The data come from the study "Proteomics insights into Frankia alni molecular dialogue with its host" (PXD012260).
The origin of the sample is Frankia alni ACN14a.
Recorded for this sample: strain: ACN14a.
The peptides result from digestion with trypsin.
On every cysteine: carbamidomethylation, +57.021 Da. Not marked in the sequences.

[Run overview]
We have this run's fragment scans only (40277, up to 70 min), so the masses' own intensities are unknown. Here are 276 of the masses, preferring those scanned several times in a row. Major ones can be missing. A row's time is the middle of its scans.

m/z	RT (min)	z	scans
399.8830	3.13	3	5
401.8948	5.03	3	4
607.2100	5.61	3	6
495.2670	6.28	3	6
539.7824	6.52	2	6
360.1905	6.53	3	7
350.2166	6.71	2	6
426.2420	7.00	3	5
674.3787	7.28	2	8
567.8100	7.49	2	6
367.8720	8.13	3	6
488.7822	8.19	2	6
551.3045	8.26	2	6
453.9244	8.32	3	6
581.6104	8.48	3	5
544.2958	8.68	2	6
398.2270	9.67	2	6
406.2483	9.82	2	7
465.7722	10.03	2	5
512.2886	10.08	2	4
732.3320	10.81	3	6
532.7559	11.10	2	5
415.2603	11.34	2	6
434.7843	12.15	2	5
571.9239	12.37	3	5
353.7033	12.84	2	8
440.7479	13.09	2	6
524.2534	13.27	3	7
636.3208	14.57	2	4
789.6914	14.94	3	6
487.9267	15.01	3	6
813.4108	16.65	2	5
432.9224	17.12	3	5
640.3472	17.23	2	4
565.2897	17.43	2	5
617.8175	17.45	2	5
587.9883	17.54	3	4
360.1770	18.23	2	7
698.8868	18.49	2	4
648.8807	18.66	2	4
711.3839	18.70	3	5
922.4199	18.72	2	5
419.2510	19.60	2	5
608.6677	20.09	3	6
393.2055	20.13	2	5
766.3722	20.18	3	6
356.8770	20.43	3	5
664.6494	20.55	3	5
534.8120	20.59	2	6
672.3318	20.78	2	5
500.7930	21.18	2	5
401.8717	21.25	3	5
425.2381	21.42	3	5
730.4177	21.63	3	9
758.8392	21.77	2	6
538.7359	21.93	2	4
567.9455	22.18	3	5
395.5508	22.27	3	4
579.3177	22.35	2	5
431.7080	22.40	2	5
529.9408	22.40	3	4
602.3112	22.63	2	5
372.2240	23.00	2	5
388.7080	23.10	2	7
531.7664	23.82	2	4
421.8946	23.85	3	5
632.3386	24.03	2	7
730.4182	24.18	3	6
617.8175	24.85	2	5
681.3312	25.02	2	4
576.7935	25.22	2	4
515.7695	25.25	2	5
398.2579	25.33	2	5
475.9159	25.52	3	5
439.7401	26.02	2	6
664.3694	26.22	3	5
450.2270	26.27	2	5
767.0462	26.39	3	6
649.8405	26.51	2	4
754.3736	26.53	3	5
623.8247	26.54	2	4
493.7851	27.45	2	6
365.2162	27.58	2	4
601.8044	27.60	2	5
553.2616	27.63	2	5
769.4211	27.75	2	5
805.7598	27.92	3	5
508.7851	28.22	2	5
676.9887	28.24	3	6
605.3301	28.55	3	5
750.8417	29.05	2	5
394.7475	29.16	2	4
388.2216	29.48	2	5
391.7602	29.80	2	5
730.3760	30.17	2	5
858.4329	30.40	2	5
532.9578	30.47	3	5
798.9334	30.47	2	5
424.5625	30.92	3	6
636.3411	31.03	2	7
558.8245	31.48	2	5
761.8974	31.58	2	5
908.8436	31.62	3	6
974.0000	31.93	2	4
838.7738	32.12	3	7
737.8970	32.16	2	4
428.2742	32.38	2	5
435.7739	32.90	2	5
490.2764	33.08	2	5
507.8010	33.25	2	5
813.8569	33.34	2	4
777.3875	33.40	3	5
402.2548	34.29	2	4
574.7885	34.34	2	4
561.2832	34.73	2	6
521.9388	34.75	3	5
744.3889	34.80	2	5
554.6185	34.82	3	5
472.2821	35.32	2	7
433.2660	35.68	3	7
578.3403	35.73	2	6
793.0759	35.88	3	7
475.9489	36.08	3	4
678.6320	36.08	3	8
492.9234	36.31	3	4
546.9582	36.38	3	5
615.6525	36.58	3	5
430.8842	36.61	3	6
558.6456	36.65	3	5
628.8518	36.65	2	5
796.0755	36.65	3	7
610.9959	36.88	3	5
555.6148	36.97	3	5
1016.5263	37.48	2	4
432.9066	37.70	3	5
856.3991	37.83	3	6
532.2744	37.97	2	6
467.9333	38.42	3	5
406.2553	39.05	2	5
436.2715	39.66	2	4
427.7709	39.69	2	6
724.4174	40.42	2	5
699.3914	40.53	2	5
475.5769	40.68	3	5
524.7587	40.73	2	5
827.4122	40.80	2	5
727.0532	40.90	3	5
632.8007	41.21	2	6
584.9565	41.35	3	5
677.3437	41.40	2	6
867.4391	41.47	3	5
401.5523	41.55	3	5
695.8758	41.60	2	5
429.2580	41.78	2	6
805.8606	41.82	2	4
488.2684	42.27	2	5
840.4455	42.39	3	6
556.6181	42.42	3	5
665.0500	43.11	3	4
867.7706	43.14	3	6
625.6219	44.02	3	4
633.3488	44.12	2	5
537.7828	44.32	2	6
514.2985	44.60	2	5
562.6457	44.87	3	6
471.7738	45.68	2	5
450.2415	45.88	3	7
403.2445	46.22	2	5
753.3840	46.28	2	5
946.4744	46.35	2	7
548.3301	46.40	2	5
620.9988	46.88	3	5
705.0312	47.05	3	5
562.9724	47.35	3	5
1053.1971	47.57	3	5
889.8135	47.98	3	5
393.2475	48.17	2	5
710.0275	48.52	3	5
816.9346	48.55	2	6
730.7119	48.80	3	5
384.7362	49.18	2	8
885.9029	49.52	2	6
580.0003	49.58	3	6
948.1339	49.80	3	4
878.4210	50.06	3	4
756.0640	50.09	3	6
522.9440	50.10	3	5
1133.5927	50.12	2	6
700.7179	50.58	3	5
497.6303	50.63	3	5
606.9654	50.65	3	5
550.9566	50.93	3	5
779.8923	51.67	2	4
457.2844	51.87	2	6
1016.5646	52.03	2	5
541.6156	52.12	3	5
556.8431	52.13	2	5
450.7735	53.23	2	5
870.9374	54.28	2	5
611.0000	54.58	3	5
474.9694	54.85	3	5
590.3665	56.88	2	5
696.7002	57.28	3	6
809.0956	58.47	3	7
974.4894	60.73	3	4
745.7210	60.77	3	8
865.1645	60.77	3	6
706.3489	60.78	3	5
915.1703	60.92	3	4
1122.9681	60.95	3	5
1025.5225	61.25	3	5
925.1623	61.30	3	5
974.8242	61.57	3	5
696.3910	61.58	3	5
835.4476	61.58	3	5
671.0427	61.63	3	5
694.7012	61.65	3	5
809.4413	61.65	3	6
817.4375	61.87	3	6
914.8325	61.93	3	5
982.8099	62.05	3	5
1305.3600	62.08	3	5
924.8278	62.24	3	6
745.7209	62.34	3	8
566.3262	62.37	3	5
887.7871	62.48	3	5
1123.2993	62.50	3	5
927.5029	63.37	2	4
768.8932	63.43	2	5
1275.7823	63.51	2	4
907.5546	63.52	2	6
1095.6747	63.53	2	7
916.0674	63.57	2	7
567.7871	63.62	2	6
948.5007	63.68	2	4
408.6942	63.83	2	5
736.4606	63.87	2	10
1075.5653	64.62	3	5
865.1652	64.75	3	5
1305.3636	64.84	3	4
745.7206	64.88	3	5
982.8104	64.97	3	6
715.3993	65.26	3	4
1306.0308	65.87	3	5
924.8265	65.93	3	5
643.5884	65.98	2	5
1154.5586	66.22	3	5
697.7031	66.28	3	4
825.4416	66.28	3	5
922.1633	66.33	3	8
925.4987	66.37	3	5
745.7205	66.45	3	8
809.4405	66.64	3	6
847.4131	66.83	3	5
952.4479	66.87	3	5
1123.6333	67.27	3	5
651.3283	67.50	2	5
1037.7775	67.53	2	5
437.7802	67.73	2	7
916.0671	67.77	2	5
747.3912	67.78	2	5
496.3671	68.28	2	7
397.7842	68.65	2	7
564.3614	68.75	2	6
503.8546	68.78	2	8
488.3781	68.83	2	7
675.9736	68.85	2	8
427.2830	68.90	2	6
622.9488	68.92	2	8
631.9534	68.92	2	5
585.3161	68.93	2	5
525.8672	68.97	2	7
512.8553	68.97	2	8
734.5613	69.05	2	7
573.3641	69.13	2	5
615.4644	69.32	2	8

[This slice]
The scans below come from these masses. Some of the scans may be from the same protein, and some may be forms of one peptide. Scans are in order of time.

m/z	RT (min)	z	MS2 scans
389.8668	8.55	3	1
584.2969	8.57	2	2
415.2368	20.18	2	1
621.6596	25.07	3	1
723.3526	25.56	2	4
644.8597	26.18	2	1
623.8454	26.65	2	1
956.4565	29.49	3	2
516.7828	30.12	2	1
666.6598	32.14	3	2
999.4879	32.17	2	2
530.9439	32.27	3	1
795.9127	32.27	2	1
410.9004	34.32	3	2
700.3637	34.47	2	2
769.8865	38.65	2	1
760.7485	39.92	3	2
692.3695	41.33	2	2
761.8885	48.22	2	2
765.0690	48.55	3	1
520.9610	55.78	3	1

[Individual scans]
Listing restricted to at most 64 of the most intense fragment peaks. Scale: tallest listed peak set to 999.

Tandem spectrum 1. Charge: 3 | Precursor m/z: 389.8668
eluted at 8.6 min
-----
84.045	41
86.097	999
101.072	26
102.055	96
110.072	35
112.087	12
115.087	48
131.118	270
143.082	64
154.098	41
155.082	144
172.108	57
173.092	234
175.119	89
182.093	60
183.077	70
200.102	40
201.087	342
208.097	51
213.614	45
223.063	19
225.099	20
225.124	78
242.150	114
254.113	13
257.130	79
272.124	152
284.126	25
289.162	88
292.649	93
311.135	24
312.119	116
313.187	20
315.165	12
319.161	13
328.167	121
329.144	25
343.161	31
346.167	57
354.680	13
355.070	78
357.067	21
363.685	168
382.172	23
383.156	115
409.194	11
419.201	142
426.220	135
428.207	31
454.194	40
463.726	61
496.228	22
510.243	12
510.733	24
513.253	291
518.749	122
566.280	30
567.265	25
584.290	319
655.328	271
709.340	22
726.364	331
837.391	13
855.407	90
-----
Possible identities: {"IQAEAAASHNR": "99%"}
Fragment ions: 84.045 is imm. E-H2O, 86.097 is imm. L/I, 101.072 is imm. Q, 102.055 is imm. E, 110.072 is imm. H, 112.087 is imm. R-NH3, 115.087 is internal AA-CO, 143.082 is internal AA, 172.108 is internal QA-CO, 173.092 is internal AE-CO, 175.119 is y1, 183.077 is internal AE-H2O, 200.102 is internal QA, 201.087 is internal AE, 213.614 is y3^2, 225.099 is internal SH, 225.124 is b2-NH3, 242.150 is b2, 254.113 is internal AEA-H2O, 257.130 is y4^2, 272.124 is internal AEA, 289.162 is y2, 292.649 is y5^2, 311.135 is internal QAE-H2O, 313.187 is b3, 319.161 is y6-H2O^2, 328.167 is y6^2, 329.144 is internal QAE, 343.161 is internal AEAA, 354.680 is y7-H2O^2, 363.685 is y7^2, 409.194 is y3-NH3, 419.201 is y8-H2O^2, 426.220 is y3, 428.207 is y8^2, 463.726 is y9^2, 496.228 is y4-NH3, 513.253 is y4, 518.749 is y10-H2O^2, 566.280 is y5-H2O, 567.265 is y5-NH3, 584.290 is y5, 709.340 is y7-NH3, 726.364 is y7, 837.391 is y8-H2O, 855.407 is y8

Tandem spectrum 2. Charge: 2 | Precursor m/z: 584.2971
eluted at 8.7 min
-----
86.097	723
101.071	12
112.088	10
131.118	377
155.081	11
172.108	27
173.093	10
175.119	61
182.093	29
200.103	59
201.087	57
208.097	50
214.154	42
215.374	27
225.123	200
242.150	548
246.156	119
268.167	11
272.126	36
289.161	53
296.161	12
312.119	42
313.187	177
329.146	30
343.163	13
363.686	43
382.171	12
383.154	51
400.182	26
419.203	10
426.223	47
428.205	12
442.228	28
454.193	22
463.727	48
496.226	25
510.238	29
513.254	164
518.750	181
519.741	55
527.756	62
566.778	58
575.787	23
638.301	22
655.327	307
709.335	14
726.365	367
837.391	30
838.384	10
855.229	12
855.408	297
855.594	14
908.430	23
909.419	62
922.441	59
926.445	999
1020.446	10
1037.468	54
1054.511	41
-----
Same neutral mass as scan 1, in a different charge state and at about the same time. Recurring here: scan 1's y2, y3, y4, y7, y7^2, y8, y8^2 and y9^2.
Possible identities: {"IQAEAAASHNR": "99%"}
Fragment ions: 86.097 is imm. L/I, 101.071 is imm. Q, 112.088 is imm. R-NH3, 172.108 is internal QA-CO, 173.093 is internal AE-CO, 175.119 is y1, 200.103 is internal QA, 201.087 is internal AE, 214.154 is a2, 225.123 is b2-NH3, 242.150 is b2, 272.126 is internal AEA, 289.161 is y2, 296.161 is b3-NH3, 313.187 is b3, 329.146 is internal QAE, 343.163 is internal AEAA, 363.686 is y7^2, 400.182 is internal QAEA, 419.203 is y8-H2O^2, 426.223 is y3, 428.205 is y8^2, 442.228 is b4, 463.727 is y9^2, 496.226 is y4-NH3, 513.254 is y4, 518.750 is y10-H2O^2, 527.756 is y10^2, 575.787 is prec-NH3^2, 638.301 is y6-NH3, 655.327 is y6, 709.335 is y7-NH3, 726.365 is y7, 837.391 is y8-H2O, 838.384 is y8-NH3, 855.408 is y8, 908.430 is y9-H2O, 909.419 is y9-NH3, 926.445 is y9, 1037.468 is y10-NH3, 1054.511 is y10

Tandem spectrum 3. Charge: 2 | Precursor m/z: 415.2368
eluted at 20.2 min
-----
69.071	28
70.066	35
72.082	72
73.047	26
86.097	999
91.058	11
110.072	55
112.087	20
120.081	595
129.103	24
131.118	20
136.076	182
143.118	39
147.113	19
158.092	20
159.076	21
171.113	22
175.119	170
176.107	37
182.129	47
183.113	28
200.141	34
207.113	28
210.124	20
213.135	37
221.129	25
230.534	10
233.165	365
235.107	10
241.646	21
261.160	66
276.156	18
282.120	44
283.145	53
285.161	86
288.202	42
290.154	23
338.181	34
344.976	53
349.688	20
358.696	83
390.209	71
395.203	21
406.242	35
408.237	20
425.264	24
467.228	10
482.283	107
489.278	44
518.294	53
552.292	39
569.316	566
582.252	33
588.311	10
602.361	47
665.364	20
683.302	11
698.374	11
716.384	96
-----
Possible identities: {"IFSGHLR": "99%"}
Fragment ions: 86.097 is imm. L/I, 110.072 is imm. H, 112.087 is imm. R-NH3, 120.081 is imm. F, 158.092 is y1-NH3, 175.119 is y1, 207.113 is internal FS-CO, 233.165 is a2, 235.107 is internal FS, 241.646 is y4^2, 261.160 is b2, 276.156 is y5-H2O^2, 282.120 is internal SGH, 285.161 is y5^2, 288.202 is y2, 349.688 is y6-H2O^2, 358.696 is y6^2, 395.203 is internal SGHL, 408.237 is y3-NH3, 425.264 is y3, 482.283 is y4, 552.292 is y5-NH3, 569.316 is y5, 698.374 is y6-H2O, 716.384 is y6

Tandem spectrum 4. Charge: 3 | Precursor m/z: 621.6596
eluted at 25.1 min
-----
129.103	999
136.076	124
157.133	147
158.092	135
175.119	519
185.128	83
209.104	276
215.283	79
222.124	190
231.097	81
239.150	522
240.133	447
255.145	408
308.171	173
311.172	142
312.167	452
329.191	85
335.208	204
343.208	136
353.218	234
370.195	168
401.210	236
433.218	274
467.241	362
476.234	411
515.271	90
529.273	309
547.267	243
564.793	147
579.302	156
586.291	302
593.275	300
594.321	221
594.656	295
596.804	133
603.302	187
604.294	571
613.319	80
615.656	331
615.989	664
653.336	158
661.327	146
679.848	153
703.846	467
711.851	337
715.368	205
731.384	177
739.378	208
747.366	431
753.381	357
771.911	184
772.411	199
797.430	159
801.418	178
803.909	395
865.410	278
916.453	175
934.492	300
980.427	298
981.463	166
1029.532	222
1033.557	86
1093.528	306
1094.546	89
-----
Possible identities: {"QKLATEVLDGSKAEM[Oxidation]AR": "99%"}
Fragment ions: 158.092 is y1-NH3, 175.119 is y1, 239.150 is b2-H2O, 240.133 is b2-NH3, 329.191 is y3-CH4SO, 353.218 is b3-NH3, 433.218 is y8^2, 515.271 is y10-CH4SO^2, 529.273 is y5-CH4SO, 547.267 is y10^2, 593.275 is y5, 596.804 is y11^2, 615.656 is prec-H2O^3, 615.989 is prec-NH3^3, 661.327 is y12^2, 679.848 is y13-CH4SO^2, 711.851 is y13^2, 715.368 is y14-CH4SO^2, 747.366 is y14^2, 771.911 is y15-CH4SO^2, 772.411 is y15-CH4SO^2+i, 801.418 is y8-CH4SO, 803.909 is y15^2, 865.410 is y8, 916.453 is y9-CH4SO, 980.427 is y9, 1029.532 is y10-CH4SO, 1093.528 is y10

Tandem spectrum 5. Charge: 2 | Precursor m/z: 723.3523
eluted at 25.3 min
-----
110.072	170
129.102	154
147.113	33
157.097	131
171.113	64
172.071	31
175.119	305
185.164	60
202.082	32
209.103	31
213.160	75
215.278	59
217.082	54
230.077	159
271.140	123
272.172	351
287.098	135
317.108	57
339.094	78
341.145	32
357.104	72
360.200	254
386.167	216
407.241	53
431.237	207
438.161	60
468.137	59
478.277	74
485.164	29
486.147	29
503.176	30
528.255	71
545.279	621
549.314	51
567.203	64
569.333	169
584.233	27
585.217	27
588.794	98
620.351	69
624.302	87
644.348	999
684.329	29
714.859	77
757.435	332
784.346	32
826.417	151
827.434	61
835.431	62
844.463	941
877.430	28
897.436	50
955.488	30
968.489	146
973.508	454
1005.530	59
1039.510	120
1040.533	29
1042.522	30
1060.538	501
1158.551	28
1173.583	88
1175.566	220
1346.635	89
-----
Possible identities: {"VGNDSESIVNAGQR": "99%"}
Fragment ions: 129.102 is a2, 157.097 is b2, 172.071 is internal GN, 175.119 is y1, 185.164 is internal IV-CO, 202.082 is internal ND-CO, 213.160 is internal IV, 217.082 is internal SE, 230.077 is internal ND, 271.140 is b3, 287.098 is internal GND, 317.108 is internal NDS, 360.200 is y3, 386.167 is b4, 431.237 is y4, 528.255 is y5-NH3, 545.279 is y5, 584.233 is b6-H2O, 585.217 is b6-NH3, 644.348 is y6, 757.435 is y7, 784.346 is b8-H2O, 827.434 is y8-NH3, 844.463 is y8, 955.488 is y9-H2O, 973.508 is y9, 1042.522 is y10-H2O, 1060.538 is y10, 1175.566 is y11, 1346.635 is y13

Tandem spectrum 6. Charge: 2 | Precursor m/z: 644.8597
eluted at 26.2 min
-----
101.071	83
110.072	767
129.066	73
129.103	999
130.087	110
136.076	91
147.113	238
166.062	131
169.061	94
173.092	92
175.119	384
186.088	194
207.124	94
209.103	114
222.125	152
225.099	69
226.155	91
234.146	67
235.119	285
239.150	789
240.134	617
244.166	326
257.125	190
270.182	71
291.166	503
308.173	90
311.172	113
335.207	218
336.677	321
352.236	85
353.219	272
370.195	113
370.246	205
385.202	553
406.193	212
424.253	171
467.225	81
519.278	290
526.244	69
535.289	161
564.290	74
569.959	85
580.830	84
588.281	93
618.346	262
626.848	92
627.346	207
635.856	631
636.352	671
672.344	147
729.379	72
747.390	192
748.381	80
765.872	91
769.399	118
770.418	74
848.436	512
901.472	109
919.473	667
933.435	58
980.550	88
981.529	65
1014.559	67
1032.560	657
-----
Possible identities: {"QKLATEVLDGSK": "99%"}
Fragment ions: 101.071 is a1, 129.103 is y1-H2O, 130.087 is y1-NH3, 147.113 is y1, 173.092 is internal AT, 234.146 is y2, 239.150 is b2-H2O, 240.134 is b2-NH3, 291.166 is y3, 352.236 is b3-H2O, 353.219 is b3-NH3, 370.246 is b3, 406.193 is y4, 424.253 is b4-NH3, 519.278 is y5, 580.830 is y11^2, 618.346 is y6, 635.856 is prec-H2O^2, 636.352 is prec-NH3^2, 729.379 is y7-H2O, 747.390 is y7, 848.436 is y8, 901.472 is y9-H2O, 919.473 is y9, 980.550 is b9-H2O, 981.529 is b9-NH3, 1032.560 is y10

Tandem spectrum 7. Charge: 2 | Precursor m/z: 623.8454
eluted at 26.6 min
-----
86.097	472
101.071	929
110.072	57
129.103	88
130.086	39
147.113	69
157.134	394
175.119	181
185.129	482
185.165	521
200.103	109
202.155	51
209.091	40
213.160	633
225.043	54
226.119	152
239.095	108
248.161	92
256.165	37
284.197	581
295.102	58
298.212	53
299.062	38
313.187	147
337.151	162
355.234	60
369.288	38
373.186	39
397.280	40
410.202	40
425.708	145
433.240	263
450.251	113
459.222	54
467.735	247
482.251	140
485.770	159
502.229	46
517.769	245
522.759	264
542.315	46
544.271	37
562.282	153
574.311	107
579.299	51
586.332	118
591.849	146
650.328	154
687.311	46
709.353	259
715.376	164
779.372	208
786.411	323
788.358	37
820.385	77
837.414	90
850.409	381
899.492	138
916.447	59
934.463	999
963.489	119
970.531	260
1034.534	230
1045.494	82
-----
Possible identities: {"VLALAEAEKM[Oxidation]R": "99%"}
Fragment ions: 86.097 is imm. L/I, 175.119 is y1, 185.165 is a2, 213.160 is b2, 256.165 is internal ALA, 284.197 is b3, 298.212 is internal LAL, 369.288 is a4, 397.280 is b4, 425.708 is y7^2, 450.251 is y3, 482.251 is y8^2, 485.770 is y9-CH4SO^2, 517.769 is y9^2, 542.315 is y10-CH4SO^2, 574.311 is y10^2, 586.332 is y5-CH4SO, 591.849 is prec-CH4SO^2, 650.328 is y5, 715.376 is y6-CH4SO, 779.372 is y6, 786.411 is y7-CH4SO, 850.409 is y7, 899.492 is y8-CH4SO, 963.489 is y8, 970.531 is y9-CH4SO, 1034.534 is y9
Likely co-fragmented peptide: LAQPQFEGQTK, charge 2, m/z 623.82; its peaks: 147.113 is y1, 185.129 is b2, 248.161 is y2, 313.187 is b3, 433.240 is y4, 562.282 is y5, 709.353 is y6, 837.414 is y7, 934.463 is y8

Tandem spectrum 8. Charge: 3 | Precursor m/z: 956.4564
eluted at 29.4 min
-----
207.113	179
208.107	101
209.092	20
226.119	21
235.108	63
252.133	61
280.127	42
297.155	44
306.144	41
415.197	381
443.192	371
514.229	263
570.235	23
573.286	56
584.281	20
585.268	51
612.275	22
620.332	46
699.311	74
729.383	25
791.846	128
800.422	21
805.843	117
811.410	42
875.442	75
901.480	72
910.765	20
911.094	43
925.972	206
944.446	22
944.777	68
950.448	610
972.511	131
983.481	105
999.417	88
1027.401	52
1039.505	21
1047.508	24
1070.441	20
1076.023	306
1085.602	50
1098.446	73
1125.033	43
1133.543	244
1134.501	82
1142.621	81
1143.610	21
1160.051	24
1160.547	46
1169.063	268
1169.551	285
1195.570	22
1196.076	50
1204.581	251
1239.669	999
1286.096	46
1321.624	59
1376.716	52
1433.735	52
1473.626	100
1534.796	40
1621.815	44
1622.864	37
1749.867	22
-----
Possible identities: {"QPAYAADGQDTGASTGHPGIATARPVQET": "99%"}
Fragment ions: 207.113 is internal AY-CO, 208.107 is b2-H2O, 209.092 is b2-NH3, 226.119 is b2, 235.108 is internal AY, 280.127 is b3-NH3, 297.155 is b3, 306.144 is internal AYA, 443.192 is b4-NH3, 514.229 is b5-NH3, 573.286 is y5, 584.281 is b6-H2O, 585.268 is b6-NH3, 620.332 is y12^2, 699.311 is b7-H2O, 729.383 is y6, 800.422 is y7, 805.843 is b17-H2O^2, 811.410 is y16^2, 875.442 is y18^2, 901.480 is y8, 925.972 is y19^2, 950.448 is prec-H2O^3, 972.511 is y9, 983.481 is y20^2, 999.417 is b10-H2O, 1047.508 is y21^2, 1076.023 is y22^2, 1085.602 is y10, 1125.033 is y23-NH3^2, 1133.543 is y23^2, 1142.621 is y11, 1160.051 is y24-H2O^2, 1160.547 is y24-NH3^2, 1169.063 is y24^2, 1195.570 is y25-H2O^2, 1196.076 is y25-NH3^2, 1204.581 is y25^2, 1239.669 is y12, 1286.096 is y26^2, 1321.624 is y27^2, 1376.716 is y13, 1433.735 is y14, 1473.626 is b16-H2O, 1534.796 is y15, 1621.815 is y16, 1749.867 is y18

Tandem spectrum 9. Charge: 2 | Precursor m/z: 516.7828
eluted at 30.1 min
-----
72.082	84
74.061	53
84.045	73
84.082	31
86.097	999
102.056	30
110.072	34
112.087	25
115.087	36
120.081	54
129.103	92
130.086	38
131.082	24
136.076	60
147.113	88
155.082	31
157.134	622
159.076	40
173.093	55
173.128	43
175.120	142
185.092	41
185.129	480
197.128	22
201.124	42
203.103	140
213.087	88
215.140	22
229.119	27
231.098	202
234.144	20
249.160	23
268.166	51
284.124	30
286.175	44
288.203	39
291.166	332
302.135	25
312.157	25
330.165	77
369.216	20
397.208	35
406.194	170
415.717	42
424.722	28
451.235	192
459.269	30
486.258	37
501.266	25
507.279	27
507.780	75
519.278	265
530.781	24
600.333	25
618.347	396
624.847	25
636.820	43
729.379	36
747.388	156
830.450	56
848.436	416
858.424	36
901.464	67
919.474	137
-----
Relative to scan 6, the neutral mass is about 256.15 Da lighter. The peaks in common include that scan's y2, y3, y4, y5, y6, y7, y8 and y9.
Possible identities: {"LATEVLDGSK": "99%"}
Fragment ions: 72.082 is imm. V, 74.061 is imm. T, 84.045 is imm. E-H2O, 84.082 is imm. K-NH3, 86.097 is imm. L/I, 102.056 is imm. E, 129.103 is y1-H2O, 130.086 is y1-NH3, 147.113 is y1, 155.082 is internal AT-H2O, 157.134 is a2, 173.093 is internal AT, 185.129 is b2, 201.124 is internal EV-CO, 203.103 is internal TE-CO, 213.087 is internal TE-H2O, 229.119 is internal EV, 231.098 is internal TE, 234.144 is y2, 268.166 is b3-H2O, 284.124 is internal ATE-H2O, 286.175 is b3, 291.166 is y3, 302.135 is internal ATE, 312.157 is internal TEV-H2O, 330.165 is internal TEV, 397.208 is b4-H2O, 406.194 is y4, 415.717 is y8-H2O^2, 424.722 is y8^2, 451.235 is y9-H2O^2, 501.266 is y5-H2O, 507.780 is prec-H2O^2, 519.278 is y5, 600.333 is y6-H2O, 618.347 is y6, 729.379 is y7-H2O, 747.388 is y7, 848.436 is y8, 901.464 is y9-H2O, 919.474 is y9

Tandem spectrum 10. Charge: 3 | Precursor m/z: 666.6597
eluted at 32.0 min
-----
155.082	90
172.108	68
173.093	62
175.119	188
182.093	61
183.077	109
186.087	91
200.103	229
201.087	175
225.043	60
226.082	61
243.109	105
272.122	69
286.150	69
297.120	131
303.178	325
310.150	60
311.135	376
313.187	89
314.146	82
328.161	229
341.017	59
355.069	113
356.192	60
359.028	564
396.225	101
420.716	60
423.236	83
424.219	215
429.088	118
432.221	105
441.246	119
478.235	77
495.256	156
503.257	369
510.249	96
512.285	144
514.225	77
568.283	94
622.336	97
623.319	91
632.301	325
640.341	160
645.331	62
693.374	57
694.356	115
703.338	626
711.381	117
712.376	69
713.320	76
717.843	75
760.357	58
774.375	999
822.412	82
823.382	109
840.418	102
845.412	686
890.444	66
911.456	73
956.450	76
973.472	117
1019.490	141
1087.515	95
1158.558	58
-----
Possible identities: {"QAQIAQAEANQAAAEAEQR": "99%"}
Fragment ions: 172.108 is a2, 173.093 is internal AE-CO, 175.119 is y1, 182.093 is b2-H2O, 183.077 is b2-NH3, 186.087 is internal AN, 200.103 is b2, 201.087 is internal AE, 243.109 is internal NQ, 272.122 is internal AEA, 286.150 is y2-NH3, 303.178 is y2, 310.150 is b3-H2O, 311.135 is b3-NH3, 313.187 is internal AQI, 314.146 is internal ANQ, 328.161 is b3, 423.236 is b4-H2O, 424.219 is b4-NH3, 432.221 is y3, 441.246 is b4, 478.235 is y9-H2O^2, 495.256 is b5-NH3, 503.257 is y4, 512.285 is b5, 622.336 is b6-H2O, 623.319 is b6-NH3, 632.301 is y5, 640.341 is b6, 693.374 is b7-H2O, 694.356 is b7-NH3, 703.338 is y6, 711.381 is b7, 774.375 is y7, 822.412 is b8-H2O, 840.418 is b8, 845.412 is y8, 911.456 is b9, 956.450 is y9-NH3, 973.472 is y9, 1087.515 is y10, 1158.558 is y11

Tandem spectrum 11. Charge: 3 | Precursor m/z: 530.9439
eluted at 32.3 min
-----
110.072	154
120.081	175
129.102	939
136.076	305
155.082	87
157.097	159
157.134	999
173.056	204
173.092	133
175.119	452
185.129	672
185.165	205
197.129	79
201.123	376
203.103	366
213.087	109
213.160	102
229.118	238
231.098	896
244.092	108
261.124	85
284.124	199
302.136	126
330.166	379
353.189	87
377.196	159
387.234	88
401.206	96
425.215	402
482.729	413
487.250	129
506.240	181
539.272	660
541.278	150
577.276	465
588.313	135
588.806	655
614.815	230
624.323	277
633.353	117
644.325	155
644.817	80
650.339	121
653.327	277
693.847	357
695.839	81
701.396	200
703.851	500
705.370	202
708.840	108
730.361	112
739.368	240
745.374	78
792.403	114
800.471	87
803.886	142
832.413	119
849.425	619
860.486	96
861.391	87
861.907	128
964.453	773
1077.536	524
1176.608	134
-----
Relative to scan 9, the neutral mass is about 558.26 Da heavier. The peaks in common include that scan's b2. Moved by the same mass: scan 9's y1 to 705.370 (y6 here), y2 to 792.403 (y7 here), y3 to 849.425 (y8 here), y4 to 964.453 (y9 here), y5 to 1077.536 (y10 here).
Possible identities: {"LATEVLDGSKAEMAR": "99%"}
Fragment ions: 155.082 is internal AT-H2O, 157.134 is a2, 173.056 is internal DG, 173.092 is internal AT, 175.119 is y1, 185.129 is b2, 185.165 is internal VL-CO, 201.123 is internal EV-CO, 203.103 is internal TE-CO, 213.087 is internal TE-H2O, 213.160 is internal VL, 229.118 is internal EV, 231.098 is internal TE, 284.124 is internal ATE-H2O, 302.136 is internal ATE, 330.166 is internal TEV, 353.189 is y6^2, 377.196 is y3, 401.206 is internal ATEV, 425.215 is y8^2, 482.729 is y9^2, 506.240 is y4, 539.272 is y10^2, 577.276 is y5, 588.806 is y11^2, 644.325 is y12-H2O^2, 644.817 is y12-NH3^2, 653.327 is y12^2, 703.851 is y13^2, 705.370 is y6, 730.361 is y14-H2O^2, 739.368 is y14^2, 792.403 is y7, 849.425 is y8, 964.453 is y9, 1077.536 is y10, 1176.608 is y11

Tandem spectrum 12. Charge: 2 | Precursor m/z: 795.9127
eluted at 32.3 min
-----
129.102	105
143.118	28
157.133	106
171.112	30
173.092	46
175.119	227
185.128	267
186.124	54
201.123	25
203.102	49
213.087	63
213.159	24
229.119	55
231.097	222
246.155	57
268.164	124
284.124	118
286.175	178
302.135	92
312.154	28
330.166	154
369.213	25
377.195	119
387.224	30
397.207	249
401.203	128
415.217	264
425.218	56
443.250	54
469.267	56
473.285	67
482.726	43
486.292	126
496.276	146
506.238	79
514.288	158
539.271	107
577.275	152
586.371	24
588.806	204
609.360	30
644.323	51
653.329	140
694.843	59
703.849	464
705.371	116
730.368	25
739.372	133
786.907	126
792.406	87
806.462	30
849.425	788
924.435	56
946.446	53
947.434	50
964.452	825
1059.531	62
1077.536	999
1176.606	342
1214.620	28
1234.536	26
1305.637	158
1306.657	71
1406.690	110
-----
The same neutral mass as scan 11, in a different charge state and at about the same time. The peaks in common include that scan's y9^2, y10, y10^2, y11, y11^2, y12^2, y13^2 and y14^2.
Possible identities: {"LATEVLDGSKAEMAR": "99%"}
Fragment ions: 157.133 is a2, 173.092 is internal AT, 175.119 is y1, 185.128 is b2, 201.123 is internal EV-CO, 203.102 is internal TE-CO, 213.087 is internal TE-H2O, 213.159 is internal VL, 229.119 is internal EV, 231.097 is internal TE, 246.155 is y2, 268.164 is b3-H2O, 284.124 is internal ATE-H2O, 286.175 is b3, 302.135 is internal ATE, 312.154 is internal TEV-H2O, 330.166 is internal TEV, 377.195 is y3, 387.224 is a4, 397.207 is b4-H2O, 401.203 is internal ATEV, 415.217 is b4, 425.218 is y8^2, 443.250 is internal TEVL, 482.726 is y9^2, 486.292 is a5, 496.276 is b5-H2O, 506.238 is y4, 514.288 is b5, 539.271 is y10^2, 577.275 is y5, 588.806 is y11^2, 609.360 is b6-H2O, 644.323 is y12-H2O^2, 653.329 is y12^2, 694.843 is y13-H2O^2, 703.849 is y13^2, 705.371 is y6, 730.368 is y14-H2O^2, 739.372 is y14^2, 786.907 is prec-H2O^2, 792.406 is y7, 849.425 is y8, 946.446 is y9-H2O, 947.434 is y9-NH3, 964.452 is y9, 1059.531 is y10-H2O, 1077.536 is y10, 1176.606 is y11, 1214.620 is b12, 1305.637 is y12, 1406.690 is y13

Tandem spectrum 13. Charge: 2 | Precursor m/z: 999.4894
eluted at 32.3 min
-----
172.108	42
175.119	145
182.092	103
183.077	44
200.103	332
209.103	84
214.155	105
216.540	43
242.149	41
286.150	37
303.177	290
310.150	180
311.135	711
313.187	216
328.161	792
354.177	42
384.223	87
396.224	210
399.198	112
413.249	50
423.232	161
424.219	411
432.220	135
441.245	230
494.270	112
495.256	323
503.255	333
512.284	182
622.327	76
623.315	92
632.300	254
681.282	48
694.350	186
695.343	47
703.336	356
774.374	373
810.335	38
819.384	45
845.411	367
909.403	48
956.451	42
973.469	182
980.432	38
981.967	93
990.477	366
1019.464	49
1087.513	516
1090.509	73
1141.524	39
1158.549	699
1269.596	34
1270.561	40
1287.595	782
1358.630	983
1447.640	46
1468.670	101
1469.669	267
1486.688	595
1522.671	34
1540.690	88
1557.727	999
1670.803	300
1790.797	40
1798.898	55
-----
The same neutral mass as scan 10, at another charge and at about the same time. The peaks in common include scan 10's y4, y5, y6, y7, y8, y9, y10 and y11.
Possible identities: {"QAQIAQAEANQAAAEAEQR": "99%"}
Fragment ions: 172.108 is a2, 175.119 is y1, 182.092 is b2-H2O, 183.077 is b2-NH3, 200.103 is b2, 214.155 is internal QI-CO, 242.149 is internal QI, 286.150 is y2-NH3, 303.177 is y2, 310.150 is b3-H2O, 311.135 is b3-NH3, 313.187 is internal AQI, 328.161 is b3, 384.223 is internal AQIA, 413.249 is a4, 423.232 is b4-H2O, 424.219 is b4-NH3, 432.220 is y3, 441.245 is b4, 494.270 is b5-H2O, 495.256 is b5-NH3, 503.255 is y4, 512.284 is b5, 622.327 is b6-H2O, 623.315 is b6-NH3, 632.300 is y5, 694.350 is b7-NH3, 703.336 is y6, 774.374 is y7, 845.411 is y8, 956.451 is y9-NH3, 973.469 is y9, 990.477 is prec-H2O^2, 1087.513 is y10, 1141.524 is y11-NH3, 1158.549 is y11, 1270.561 is y12-NH3, 1287.595 is y12, 1358.630 is y13, 1468.670 is y14-H2O, 1469.669 is y14-NH3, 1486.688 is y14, 1540.690 is y15-NH3, 1557.727 is y15, 1670.803 is y16

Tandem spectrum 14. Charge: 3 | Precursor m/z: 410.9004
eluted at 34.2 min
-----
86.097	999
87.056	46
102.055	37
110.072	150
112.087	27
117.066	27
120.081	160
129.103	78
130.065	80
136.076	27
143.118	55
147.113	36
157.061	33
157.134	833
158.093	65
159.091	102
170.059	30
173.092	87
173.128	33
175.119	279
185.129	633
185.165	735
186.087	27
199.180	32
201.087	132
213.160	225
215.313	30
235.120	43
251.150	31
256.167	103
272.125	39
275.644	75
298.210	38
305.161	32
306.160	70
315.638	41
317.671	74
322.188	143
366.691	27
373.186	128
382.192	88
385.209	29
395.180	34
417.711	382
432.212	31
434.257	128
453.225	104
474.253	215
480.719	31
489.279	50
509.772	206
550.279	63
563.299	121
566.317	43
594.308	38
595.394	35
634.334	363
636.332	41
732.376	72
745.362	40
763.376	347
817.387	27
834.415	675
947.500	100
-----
Against scan 7, this peptide measures about 16.00 Da lighter. Shared peaks include scan 7's b2 and y1. Moved by the same mass, divided by the ion's charge: that scan's y3 to 434.257, y5 to 634.334, y6 to 763.376, y7 to 834.415, y7^2 to 417.711.
Possible identities: {"VLALAEAEKMR": "99%"}
Fragment ions: 86.097 is imm. L/I, 102.055 is imm. E, 112.087 is imm. R-NH3, 157.134 is internal LA-CO, 158.093 is y1-NH3, 173.092 is internal AE-CO, 175.119 is y1, 185.129 is internal LA, 185.165 is a2, 201.087 is internal AE, 213.160 is b2, 256.167 is internal ALA, 272.125 is internal AEA, 298.210 is internal LAL, 306.160 is y2, 317.671 is y5^2, 373.186 is y6-H2O^2, 382.192 is y6^2, 385.209 is internal ALAE, 417.711 is y7^2, 434.257 is y3, 474.253 is y8^2, 509.772 is y9^2, 563.299 is y4, 566.317 is y10^2, 634.334 is y5, 745.362 is y6-H2O, 763.376 is y6, 817.387 is y7-NH3, 834.415 is y7, 947.500 is y8

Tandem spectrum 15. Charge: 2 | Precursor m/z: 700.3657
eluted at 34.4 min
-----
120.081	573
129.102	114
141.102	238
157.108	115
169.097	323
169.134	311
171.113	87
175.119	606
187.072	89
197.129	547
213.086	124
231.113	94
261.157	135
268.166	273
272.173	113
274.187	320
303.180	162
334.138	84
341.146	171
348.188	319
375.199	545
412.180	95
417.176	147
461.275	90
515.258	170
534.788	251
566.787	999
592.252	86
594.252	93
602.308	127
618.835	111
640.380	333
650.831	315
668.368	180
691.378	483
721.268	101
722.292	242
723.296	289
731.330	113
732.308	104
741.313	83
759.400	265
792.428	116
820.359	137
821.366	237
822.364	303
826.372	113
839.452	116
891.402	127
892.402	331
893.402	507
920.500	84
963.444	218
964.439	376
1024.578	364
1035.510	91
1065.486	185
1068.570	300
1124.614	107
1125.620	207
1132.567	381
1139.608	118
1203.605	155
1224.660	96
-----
Possible identities: {"VPAPDQAM[Oxidation]LISGGK": "99%"}
Fragment ions: 129.102 is y1-H2O, 169.134 is a2, 197.129 is b2, 261.157 is y3, 268.166 is b3, 341.146 is internal PDQ, 348.188 is y4, 412.180 is internal APDQ, 461.275 is y5, 534.788 is y11-CH4SO^2, 566.787 is y11^2, 602.308 is y12^2, 618.835 is y13-CH4SO^2, 650.831 is y13^2, 668.368 is prec-CH4SO^2, 792.428 is y8, 826.372 is b8, 1035.510 is y10, 1068.570 is y11-CH4SO, 1132.567 is y11, 1139.608 is y12-CH4SO, 1203.605 is y12
Likely co-fragmented peptide: ADFTAAVEECQR, charge 2, m/z 698.81; its peaks: 175.119 is y1, 187.072 is b2, 303.180 is y2, 334.138 is b3, 592.252 is y4, 820.359 is y6, 891.402 is y7

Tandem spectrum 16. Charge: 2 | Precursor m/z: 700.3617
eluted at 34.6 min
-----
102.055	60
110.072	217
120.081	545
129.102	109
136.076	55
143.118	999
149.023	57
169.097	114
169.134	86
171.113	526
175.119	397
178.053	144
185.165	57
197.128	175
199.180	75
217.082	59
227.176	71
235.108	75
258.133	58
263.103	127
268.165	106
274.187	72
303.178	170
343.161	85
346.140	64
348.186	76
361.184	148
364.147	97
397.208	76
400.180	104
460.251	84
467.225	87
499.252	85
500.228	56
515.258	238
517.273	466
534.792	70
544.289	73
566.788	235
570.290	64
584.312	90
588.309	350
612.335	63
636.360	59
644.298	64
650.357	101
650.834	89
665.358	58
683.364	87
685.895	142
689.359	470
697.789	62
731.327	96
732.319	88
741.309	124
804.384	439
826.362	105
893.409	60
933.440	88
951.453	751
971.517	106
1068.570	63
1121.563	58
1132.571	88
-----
The same precursor as scan 15 and at about the same time. Recurring here: scan 15's b2, b3, b8, y4, y11, y11^2 and y13^2.
Possible identities: {"VPAPDQAM[Oxidation]LISGGK": "85%", "another sequence or form": "15%"}
Fragment ions: 129.102 is y1-H2O, 169.134 is a2, 197.128 is b2, 268.165 is b3, 348.186 is y4, 566.788 is y11^2, 650.834 is y13^2, 826.362 is b8, 971.517 is y10-CH4SO, 1068.570 is y11-CH4SO, 1121.563 is b11-H2O, 1132.571 is y11

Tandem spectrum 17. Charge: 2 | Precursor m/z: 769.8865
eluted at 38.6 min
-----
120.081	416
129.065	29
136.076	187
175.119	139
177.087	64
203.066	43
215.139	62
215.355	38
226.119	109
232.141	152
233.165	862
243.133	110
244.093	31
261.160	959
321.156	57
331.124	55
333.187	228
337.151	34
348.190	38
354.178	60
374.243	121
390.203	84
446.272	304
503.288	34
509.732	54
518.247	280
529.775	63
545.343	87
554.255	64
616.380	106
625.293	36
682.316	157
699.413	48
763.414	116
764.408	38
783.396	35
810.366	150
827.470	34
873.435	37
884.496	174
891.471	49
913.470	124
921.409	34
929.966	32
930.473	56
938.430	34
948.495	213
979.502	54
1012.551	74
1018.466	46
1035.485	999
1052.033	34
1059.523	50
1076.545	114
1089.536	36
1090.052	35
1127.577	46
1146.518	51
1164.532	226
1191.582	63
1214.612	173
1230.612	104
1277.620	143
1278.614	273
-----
Possible identities: {"FLSDQGQM[Oxidation]AVLTGR": "99%"}
Fragment ions: 120.081 is imm. F, 175.119 is y1, 203.066 is internal SD, 215.139 is internal LT, 232.141 is y2, 233.165 is a2, 244.093 is internal DQ, 261.160 is b2, 331.124 is internal SDQ, 333.187 is y3, 348.190 is b3, 446.272 is y4, 529.775 is y10-H2O^2, 545.343 is y5, 616.380 is y6, 699.413 is y7-CH4SO, 763.414 is y7, 827.470 is y8-CH4SO, 884.496 is y9-CH4SO, 891.471 is y8, 930.473 is y9-H2O, 948.495 is y9, 1012.551 is y10-CH4SO, 1059.523 is y10-NH3, 1076.545 is y10, 1127.577 is y11-CH4SO, 1191.582 is y11, 1214.612 is y12-CH4SO, 1278.614 is y12
Likely co-fragmented peptide: IFIEPQQGASYER, charge 2, m/z 769.39; its peaks: 374.243 is b3, 503.288 is b4, 554.255 is y4, 625.293 is y5, 682.316 is y6, 938.430 is y8, 1035.485 is y9, 1164.532 is y10, 1277.620 is y11

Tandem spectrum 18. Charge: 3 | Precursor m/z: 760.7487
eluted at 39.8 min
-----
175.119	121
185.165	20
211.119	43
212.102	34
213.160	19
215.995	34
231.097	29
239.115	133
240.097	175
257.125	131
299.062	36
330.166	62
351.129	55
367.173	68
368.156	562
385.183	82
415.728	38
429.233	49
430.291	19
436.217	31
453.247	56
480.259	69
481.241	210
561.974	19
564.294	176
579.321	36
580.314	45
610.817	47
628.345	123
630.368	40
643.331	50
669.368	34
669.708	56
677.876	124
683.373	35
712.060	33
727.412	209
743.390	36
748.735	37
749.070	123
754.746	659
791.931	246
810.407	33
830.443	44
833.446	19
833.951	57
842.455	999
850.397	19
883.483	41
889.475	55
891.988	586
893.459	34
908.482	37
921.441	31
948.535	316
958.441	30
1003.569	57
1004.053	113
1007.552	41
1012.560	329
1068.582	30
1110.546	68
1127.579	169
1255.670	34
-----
Possible identities: {"QQQLVTEVVKPAEAEAERVR": "99%"}
Fragment ions: 175.119 is y1, 185.165 is internal LV-CO, 213.160 is internal LV, 231.097 is internal TE, 239.115 is b2-H2O, 240.097 is b2-NH3, 257.125 is b2, 330.166 is internal VTE, 367.173 is b3-H2O, 368.156 is b3-NH3, 385.183 is b3, 415.728 is y7^2, 429.233 is internal VTEV, 430.291 is y3, 480.259 is b4-H2O, 481.241 is b4-NH3, 564.294 is y10^2, 579.321 is b5-H2O, 580.314 is b5-NH3, 628.345 is y11^2, 630.368 is y5, 669.368 is y12-NH3^2, 677.876 is y12^2, 727.412 is y13^2, 754.746 is prec-H2O^3, 791.931 is y14^2, 810.407 is b7-NH3, 830.443 is y7, 833.446 is y15-H2O^2, 842.455 is y15^2, 883.483 is y16-NH3^2, 891.988 is y16^2, 908.482 is b8-H2O, 948.535 is y17^2, 1004.053 is y18-NH3^2, 1007.552 is b9-H2O, 1012.560 is y18^2, 1110.546 is y10-NH3, 1127.579 is y10, 1255.670 is y11

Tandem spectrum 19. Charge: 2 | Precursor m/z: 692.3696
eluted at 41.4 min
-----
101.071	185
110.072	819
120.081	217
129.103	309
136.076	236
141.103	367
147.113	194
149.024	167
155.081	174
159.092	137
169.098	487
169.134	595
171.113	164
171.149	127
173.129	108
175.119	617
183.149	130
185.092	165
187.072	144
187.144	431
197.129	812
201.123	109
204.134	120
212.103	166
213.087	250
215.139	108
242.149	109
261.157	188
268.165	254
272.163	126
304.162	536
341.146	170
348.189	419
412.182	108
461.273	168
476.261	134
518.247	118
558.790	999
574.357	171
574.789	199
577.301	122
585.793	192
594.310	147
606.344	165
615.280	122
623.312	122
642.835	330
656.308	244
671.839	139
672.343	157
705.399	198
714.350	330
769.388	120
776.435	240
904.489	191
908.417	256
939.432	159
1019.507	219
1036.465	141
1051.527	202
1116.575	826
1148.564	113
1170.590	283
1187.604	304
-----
Relative to scan 16, the neutral mass is about 15.98 Da lighter. Shared peaks include scan 16's b2, b3 and y4. Shifted by that mass, divided by the ion's charge: scan 16's y11 to 1116.575, y11^2 to 558.790, y13^2 to 642.835.
Possible identities: {"VPAPDQAMLISGGK": "99%"}
Fragment ions: 101.071 is imm. Q, 129.103 is y1-H2O, 141.103 is internal PA-CO, 147.113 is y1, 169.098 is internal PA, 169.134 is a2, 173.129 is internal IS-CO, 185.092 is internal PD-CO, 197.129 is b2, 201.123 is internal IS, 204.134 is y2, 213.087 is internal PD, 261.157 is y3, 268.165 is b3, 341.146 is internal PDQ, 348.189 is y4, 412.182 is internal APDQ, 461.273 is y5, 558.790 is y11^2, 574.357 is y6, 585.793 is y12-NH3^2, 594.310 is y12^2, 642.835 is y13^2, 656.308 is internal PDQAML, 705.399 is y7, 776.435 is y8, 904.489 is y9, 1116.575 is y11, 1170.590 is y12-NH3, 1187.604 is y12

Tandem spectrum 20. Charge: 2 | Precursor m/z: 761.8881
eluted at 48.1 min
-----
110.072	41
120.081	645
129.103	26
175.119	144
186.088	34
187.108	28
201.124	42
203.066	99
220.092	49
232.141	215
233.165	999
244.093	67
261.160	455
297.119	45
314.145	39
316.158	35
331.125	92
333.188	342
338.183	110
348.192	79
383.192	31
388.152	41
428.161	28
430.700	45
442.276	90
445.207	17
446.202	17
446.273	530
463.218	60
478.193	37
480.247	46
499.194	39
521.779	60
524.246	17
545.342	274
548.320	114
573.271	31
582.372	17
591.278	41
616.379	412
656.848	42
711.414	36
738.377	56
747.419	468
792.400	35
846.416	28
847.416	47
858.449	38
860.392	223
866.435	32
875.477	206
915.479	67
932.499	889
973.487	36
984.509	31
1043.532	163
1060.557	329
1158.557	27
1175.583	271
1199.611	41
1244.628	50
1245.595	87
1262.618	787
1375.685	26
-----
Relative to scan 17, the neutral mass is about 16.00 Da lighter. Recurring here: that scan's b2, b3, y1, y2, y3, y4, y5 and y6. Moved by the same mass: that scan's y7 to 747.419, y8 to 875.477, y9 to 932.499, y10 to 1060.557, y11 to 1175.583.
Possible identities: {"FLSDQGQMAVLTGR": "99%"}
Fragment ions: 120.081 is imm. F, 175.119 is y1, 186.088 is internal QG, 201.124 is internal LS, 203.066 is internal SD, 232.141 is y2, 233.165 is a2, 244.093 is internal DQ, 261.160 is b2, 314.145 is internal QGQ, 331.125 is internal SDQ, 333.188 is y3, 348.192 is b3, 445.207 is b4-H2O, 446.273 is y4, 463.218 is b4, 521.779 is y10-H2O^2, 545.342 is y5, 573.271 is b5-H2O, 591.278 is b5, 616.379 is y6, 747.419 is y7, 858.449 is y8-NH3, 875.477 is y8, 915.479 is y9-NH3, 932.499 is y9, 1043.532 is y10-NH3, 1060.557 is y10, 1158.557 is y11-NH3, 1175.583 is y11, 1245.595 is y12-NH3, 1262.618 is y12
Likely co-fragmented peptide: RVNVLESGETNLLPGELCER, charge 3, m/z 762.39; its peaks: 582.372 is b5, 711.414 is b6, 860.392 is y7, 984.509 is b9

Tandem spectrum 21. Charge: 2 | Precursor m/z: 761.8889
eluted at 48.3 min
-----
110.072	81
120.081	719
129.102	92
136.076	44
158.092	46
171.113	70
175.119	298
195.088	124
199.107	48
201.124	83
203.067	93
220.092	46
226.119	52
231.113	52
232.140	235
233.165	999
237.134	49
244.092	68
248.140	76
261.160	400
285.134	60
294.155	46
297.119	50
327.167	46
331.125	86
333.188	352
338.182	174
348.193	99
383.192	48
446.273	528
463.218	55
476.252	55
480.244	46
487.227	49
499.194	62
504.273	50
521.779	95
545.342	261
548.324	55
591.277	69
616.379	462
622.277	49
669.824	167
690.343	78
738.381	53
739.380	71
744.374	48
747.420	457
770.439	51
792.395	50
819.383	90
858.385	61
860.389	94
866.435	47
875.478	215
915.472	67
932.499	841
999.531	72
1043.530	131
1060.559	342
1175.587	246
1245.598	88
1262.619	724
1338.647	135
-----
Same precursor as scan 20 and at about the same time. Recurring here: scan 20's y5, y6, y7, y8, y9, y10, y11 and y12.
Possible identities: {"FLSDQGQMAVLTGR": "99%"}
Fragment ions: 120.081 is imm. F, 158.092 is y1-NH3, 171.113 is internal AV, 175.119 is y1, 201.124 is internal LS, 203.067 is internal SD, 232.140 is y2, 233.165 is a2, 244.092 is internal DQ, 261.160 is b2, 331.125 is internal SDQ, 333.188 is y3, 348.193 is b3, 446.273 is y4, 463.218 is b4, 521.779 is y10-H2O^2, 545.342 is y5, 591.277 is b5, 616.379 is y6, 747.420 is y7, 875.478 is y8, 915.472 is y9-NH3, 932.499 is y9, 1043.530 is y10-NH3, 1060.559 is y10, 1175.587 is y11, 1245.598 is y12-NH3, 1262.619 is y12

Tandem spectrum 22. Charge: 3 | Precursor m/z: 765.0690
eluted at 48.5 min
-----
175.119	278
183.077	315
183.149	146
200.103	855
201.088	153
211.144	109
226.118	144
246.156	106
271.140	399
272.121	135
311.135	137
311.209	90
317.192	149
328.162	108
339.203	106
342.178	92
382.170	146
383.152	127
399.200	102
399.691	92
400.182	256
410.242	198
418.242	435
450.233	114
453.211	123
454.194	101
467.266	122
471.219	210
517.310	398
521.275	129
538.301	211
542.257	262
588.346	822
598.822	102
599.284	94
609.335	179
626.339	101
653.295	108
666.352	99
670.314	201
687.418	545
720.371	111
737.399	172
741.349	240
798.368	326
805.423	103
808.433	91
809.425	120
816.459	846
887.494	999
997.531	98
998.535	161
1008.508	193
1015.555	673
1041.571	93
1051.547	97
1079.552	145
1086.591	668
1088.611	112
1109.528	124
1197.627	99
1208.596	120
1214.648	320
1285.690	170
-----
Possible identities: {"AQAEAAQAGPLAQAQAEVAVTAAR": "99%"}
Fragment ions: 175.119 is y1, 183.077 is b2-NH3, 183.149 is internal PL-CO, 200.103 is b2, 201.088 is internal AE, 211.144 is internal PL, 226.118 is internal AGP, 246.156 is y2, 271.140 is b3, 317.192 is y3, 328.162 is internal QAQ, 339.203 is internal AGPL, 342.178 is internal AAQA, 382.170 is b4-H2O, 383.152 is b4-NH3, 399.200 is internal AQAQ, 400.182 is b4, 410.242 is internal PLAQ, 418.242 is y4, 453.211 is b5-H2O, 454.194 is b5-NH3, 471.219 is b5, 517.310 is y5, 542.257 is b6, 588.346 is y6, 598.822 is y12-H2O^2, 609.335 is internal PLAQAQ, 653.295 is b7-NH3, 670.314 is b7, 687.418 is y7, 741.349 is b8, 798.368 is b9, 816.459 is y8, 887.494 is y9, 997.531 is y10-H2O, 998.535 is y10-NH3, 1008.508 is b11, 1015.555 is y10, 1051.547 is a12, 1079.552 is b12, 1086.591 is y11, 1197.627 is y12-NH3, 1214.648 is y12, 1285.690 is y13

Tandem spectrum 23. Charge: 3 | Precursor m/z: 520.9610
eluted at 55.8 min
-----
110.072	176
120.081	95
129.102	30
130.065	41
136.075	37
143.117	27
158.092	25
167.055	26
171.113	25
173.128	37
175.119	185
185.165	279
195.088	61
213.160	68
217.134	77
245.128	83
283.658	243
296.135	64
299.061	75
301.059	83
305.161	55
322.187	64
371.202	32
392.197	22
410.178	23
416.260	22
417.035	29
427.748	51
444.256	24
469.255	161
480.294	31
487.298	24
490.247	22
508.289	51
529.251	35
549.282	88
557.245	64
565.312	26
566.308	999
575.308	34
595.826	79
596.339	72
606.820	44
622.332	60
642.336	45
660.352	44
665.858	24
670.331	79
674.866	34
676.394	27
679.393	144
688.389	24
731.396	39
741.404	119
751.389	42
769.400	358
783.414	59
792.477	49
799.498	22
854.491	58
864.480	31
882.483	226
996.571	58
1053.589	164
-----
Possible identities: {"VITGHGGFILPFFR": "99%"}
Fragment ions: 110.072 is imm. H, 120.081 is imm. F, 158.092 is y1-NH3, 175.119 is y1, 185.165 is a2, 195.088 is internal GH, 213.160 is b2, 217.134 is internal PF-CO, 245.128 is internal PF, 283.658 is y4^2, 296.135 is internal TGH, 305.161 is y2-NH3, 322.187 is y2, 392.197 is internal PFF, 469.255 is y3, 480.294 is a5, 508.289 is b5, 549.282 is y4-NH3, 565.312 is b6, 566.308 is y4, 595.826 is y10^2, 622.332 is b7, 665.858 is y12-H2O^2, 674.866 is y12^2, 679.393 is y5, 741.404 is a8, 751.389 is b8-H2O, 769.400 is b8, 792.477 is y6, 854.491 is a9, 864.480 is b9-H2O, 882.483 is b9, 996.571 is y8, 1053.589 is y9

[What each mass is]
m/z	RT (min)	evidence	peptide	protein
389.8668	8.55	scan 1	IQAEAAASHNR	Membrane protein (Partial) putative signaling pathway G-protein coupled receptor protein (Q0RTA5)
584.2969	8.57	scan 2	IQAEAAASHNR	Membrane protein (Partial) putative signaling pathway G-protein coupled receptor protein (Q0RTA5)
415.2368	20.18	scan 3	IFSGHLR	Membrane protein (Partial) putative signaling pathway G-protein coupled receptor protein (Q0RTA5)
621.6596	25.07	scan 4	QKLATEVLDGSKAEM[Oxidation]AR	Membrane protein (Partial) putative signaling pathway G-protein coupled receptor protein (Q0RTA5)
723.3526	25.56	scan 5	VGNDSESIVNAGQR	Membrane protein (Partial) putative signaling pathway G-protein coupled receptor protein (Q0RTA5)
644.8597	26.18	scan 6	QKLATEVLDGSK	Membrane protein (Partial) putative signaling pathway G-protein coupled receptor protein (Q0RTA5)
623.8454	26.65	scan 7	VLALAEAEKM[Oxidation]R	Membrane protein (Partial) putative signaling pathway G-protein coupled receptor protein (Q0RTA5)
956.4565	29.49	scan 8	QPAYAADGQDTGASTGHPGIATARPVQET	Membrane protein (Partial) putative signaling pathway G-protein coupled receptor protein (Q0RTA5)
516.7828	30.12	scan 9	LATEVLDGSK	Membrane protein (Partial) putative signaling pathway G-protein coupled receptor protein (Q0RTA5)
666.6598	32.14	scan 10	QAQIAQAEANQAAAEAEQR	Membrane protein (Partial) putative signaling pathway G-protein coupled receptor protein (Q0RTA5)
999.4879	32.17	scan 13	QAQIAQAEANQAAAEAEQR	Membrane protein (Partial) putative signaling pathway G-protein coupled receptor protein (Q0RTA5)
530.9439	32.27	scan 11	LATEVLDGSKAEMAR	Membrane protein (Partial) putative signaling pathway G-protein coupled receptor protein (Q0RTA5)
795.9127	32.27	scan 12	LATEVLDGSKAEMAR	Membrane protein (Partial) putative signaling pathway G-protein coupled receptor protein (Q0RTA5)
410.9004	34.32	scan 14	VLALAEAEKMR	Membrane protein (Partial) putative signaling pathway G-protein coupled receptor protein (Q0RTA5)
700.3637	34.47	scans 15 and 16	VPAPDQAM[Oxidation]LISGGK	Membrane protein (Partial) putative signaling pathway G-protein coupled receptor protein (Q0RTA5)
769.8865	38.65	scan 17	FLSDQGQM[Oxidation]AVLTGR	Membrane protein (Partial) putative signaling pathway G-protein coupled receptor protein (Q0RTA5)
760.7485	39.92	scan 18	QQQLVTEVVKPAEAEAERVR	Membrane protein (Partial) putative signaling pathway G-protein coupled receptor protein (Q0RTA5)
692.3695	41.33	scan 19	VPAPDQAMLISGGK	Membrane protein (Partial) putative signaling pathway G-protein coupled receptor protein (Q0RTA5)
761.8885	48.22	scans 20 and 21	FLSDQGQMAVLTGR	Membrane protein (Partial) putative signaling pathway G-protein coupled receptor protein (Q0RTA5)
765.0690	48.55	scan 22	AQAEAAQAGPLAQAQAEVAVTAAR	Membrane protein (Partial) putative signaling pathway G-protein coupled receptor protein (Q0RTA5)
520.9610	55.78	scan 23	VITGHGGFILPFFR	Membrane protein (Partial) putative signaling pathway G-protein coupled receptor protein (Q0RTA5)

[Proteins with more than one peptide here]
- Scans 1, 2, 3, 4, 5, 6, 7, 8, 9, 10, 11, 12, 13, 14, 15, 16, 17, 18, 19, 20, 21, 22 and 23: 15 peptides of Membrane protein (Partial) putative signaling pathway G-protein coupled receptor protein (FRAAL0521, Q0RTA5). These scans cover residues 6-19, 28-41, 77-111, 127-143, 178-196, 222-245, 257-298 and 358-386 of its 386 residues.